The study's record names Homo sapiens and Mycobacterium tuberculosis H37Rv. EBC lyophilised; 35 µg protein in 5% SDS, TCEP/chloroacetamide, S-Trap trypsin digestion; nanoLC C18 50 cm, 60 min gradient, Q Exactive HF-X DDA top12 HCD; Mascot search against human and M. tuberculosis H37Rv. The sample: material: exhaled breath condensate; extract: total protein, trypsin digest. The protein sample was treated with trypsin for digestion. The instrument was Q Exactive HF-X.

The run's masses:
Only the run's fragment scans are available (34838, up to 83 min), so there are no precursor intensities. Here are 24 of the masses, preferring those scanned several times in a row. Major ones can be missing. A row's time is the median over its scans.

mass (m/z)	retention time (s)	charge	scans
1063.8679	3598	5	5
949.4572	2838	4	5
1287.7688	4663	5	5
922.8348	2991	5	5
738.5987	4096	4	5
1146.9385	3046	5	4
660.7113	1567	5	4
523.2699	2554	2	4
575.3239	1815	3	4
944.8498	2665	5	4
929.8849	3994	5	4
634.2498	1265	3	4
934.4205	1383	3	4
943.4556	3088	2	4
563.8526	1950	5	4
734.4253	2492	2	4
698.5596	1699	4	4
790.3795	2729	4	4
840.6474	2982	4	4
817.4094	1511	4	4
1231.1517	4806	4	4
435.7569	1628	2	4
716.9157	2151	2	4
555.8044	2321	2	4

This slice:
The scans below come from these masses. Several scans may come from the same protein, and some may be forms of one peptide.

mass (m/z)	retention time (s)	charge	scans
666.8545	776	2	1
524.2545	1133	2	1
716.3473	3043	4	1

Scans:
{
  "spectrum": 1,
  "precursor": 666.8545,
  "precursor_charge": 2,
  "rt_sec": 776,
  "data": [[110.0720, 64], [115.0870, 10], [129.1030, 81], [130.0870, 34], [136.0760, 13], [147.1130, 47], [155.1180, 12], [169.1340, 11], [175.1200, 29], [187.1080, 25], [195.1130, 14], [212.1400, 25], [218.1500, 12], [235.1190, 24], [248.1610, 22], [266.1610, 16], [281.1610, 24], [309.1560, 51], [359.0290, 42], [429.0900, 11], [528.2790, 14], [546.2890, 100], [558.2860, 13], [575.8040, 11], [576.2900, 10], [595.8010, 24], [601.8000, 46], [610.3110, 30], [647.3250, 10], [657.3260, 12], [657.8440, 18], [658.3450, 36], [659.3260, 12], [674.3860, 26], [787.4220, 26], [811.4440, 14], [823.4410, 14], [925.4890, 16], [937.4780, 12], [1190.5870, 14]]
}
Ion assignments: no assignments
Candidate peptides: not identified

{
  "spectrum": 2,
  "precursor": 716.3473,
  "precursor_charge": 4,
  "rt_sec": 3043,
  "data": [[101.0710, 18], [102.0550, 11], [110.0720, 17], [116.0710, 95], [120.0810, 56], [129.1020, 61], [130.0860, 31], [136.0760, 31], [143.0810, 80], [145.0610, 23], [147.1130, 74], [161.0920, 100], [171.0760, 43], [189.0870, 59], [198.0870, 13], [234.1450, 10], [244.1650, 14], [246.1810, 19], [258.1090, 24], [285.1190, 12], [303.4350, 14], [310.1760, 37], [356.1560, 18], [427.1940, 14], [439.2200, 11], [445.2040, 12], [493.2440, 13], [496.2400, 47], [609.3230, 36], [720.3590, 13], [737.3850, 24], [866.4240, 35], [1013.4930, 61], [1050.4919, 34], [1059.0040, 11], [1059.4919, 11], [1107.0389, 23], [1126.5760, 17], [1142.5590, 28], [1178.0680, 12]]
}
Ion assignments: 101.07 is imm. Q | 102.06 is imm. E | 129.10 is y1-H2O | 130.09 is y1-NH3 | 147.11 is y1 | 1013.49 is b13 | 1107.04 is b26-NH3^2 | 1142.56 is y25^2
Candidate peptides:
1. GGPGGPGPQGPPGKNGETGPQGPPGPTGPGGDK selected as M+2 - 45%
2. GGPGGPGPQGPPGKN(deam)GETGPQGPPGPTGPGGDK selected as M+1 - 10%
Either deamidation, or the instrument picked a heavier isotope.
From: Collagen alpha-1(III) chain (COL3A1, P02461), if the peptide is right

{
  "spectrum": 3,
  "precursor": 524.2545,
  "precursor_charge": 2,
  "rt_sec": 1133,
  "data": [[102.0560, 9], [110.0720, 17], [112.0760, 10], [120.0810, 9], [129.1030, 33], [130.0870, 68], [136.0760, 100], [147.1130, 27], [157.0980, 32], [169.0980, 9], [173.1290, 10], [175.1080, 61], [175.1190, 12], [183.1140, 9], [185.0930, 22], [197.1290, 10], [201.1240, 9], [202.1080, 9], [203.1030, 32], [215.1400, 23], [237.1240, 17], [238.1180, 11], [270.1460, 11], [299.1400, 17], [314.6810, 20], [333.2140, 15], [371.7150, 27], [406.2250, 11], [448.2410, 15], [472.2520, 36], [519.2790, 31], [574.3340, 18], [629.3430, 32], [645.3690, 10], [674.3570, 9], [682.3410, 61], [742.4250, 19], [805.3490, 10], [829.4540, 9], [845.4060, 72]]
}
Ion assignments: 129.10 is y1-H2O | 130.09 is y1-NH3 | 136.08 is imm. Y | 147.11 is y1 | 175.11 is a2 | 185.09 is b2-H2O | 203.10 is b2 | 333.21 is y3 | 448.24 is y4 | 519.28 is y5 | 682.34 is y6 | 845.41 is y7
Candidate peptides:
1. TTYYADSVK - 99%
From: Immunoglobulin alpha-2 heavy chain (P0DOX2)

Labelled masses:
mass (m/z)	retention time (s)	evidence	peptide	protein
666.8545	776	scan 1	unknown	-
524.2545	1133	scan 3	TTYYADSVK	Immunoglobulin alpha-2 heavy chain (P0DOX2)
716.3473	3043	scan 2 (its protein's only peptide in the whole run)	GGPGGPGPQGPPGKNGETGPQGPPGPTGPGGDK selected as M+2 (only a guess)	COL3A1, if the peptide is right (rests on one peptide)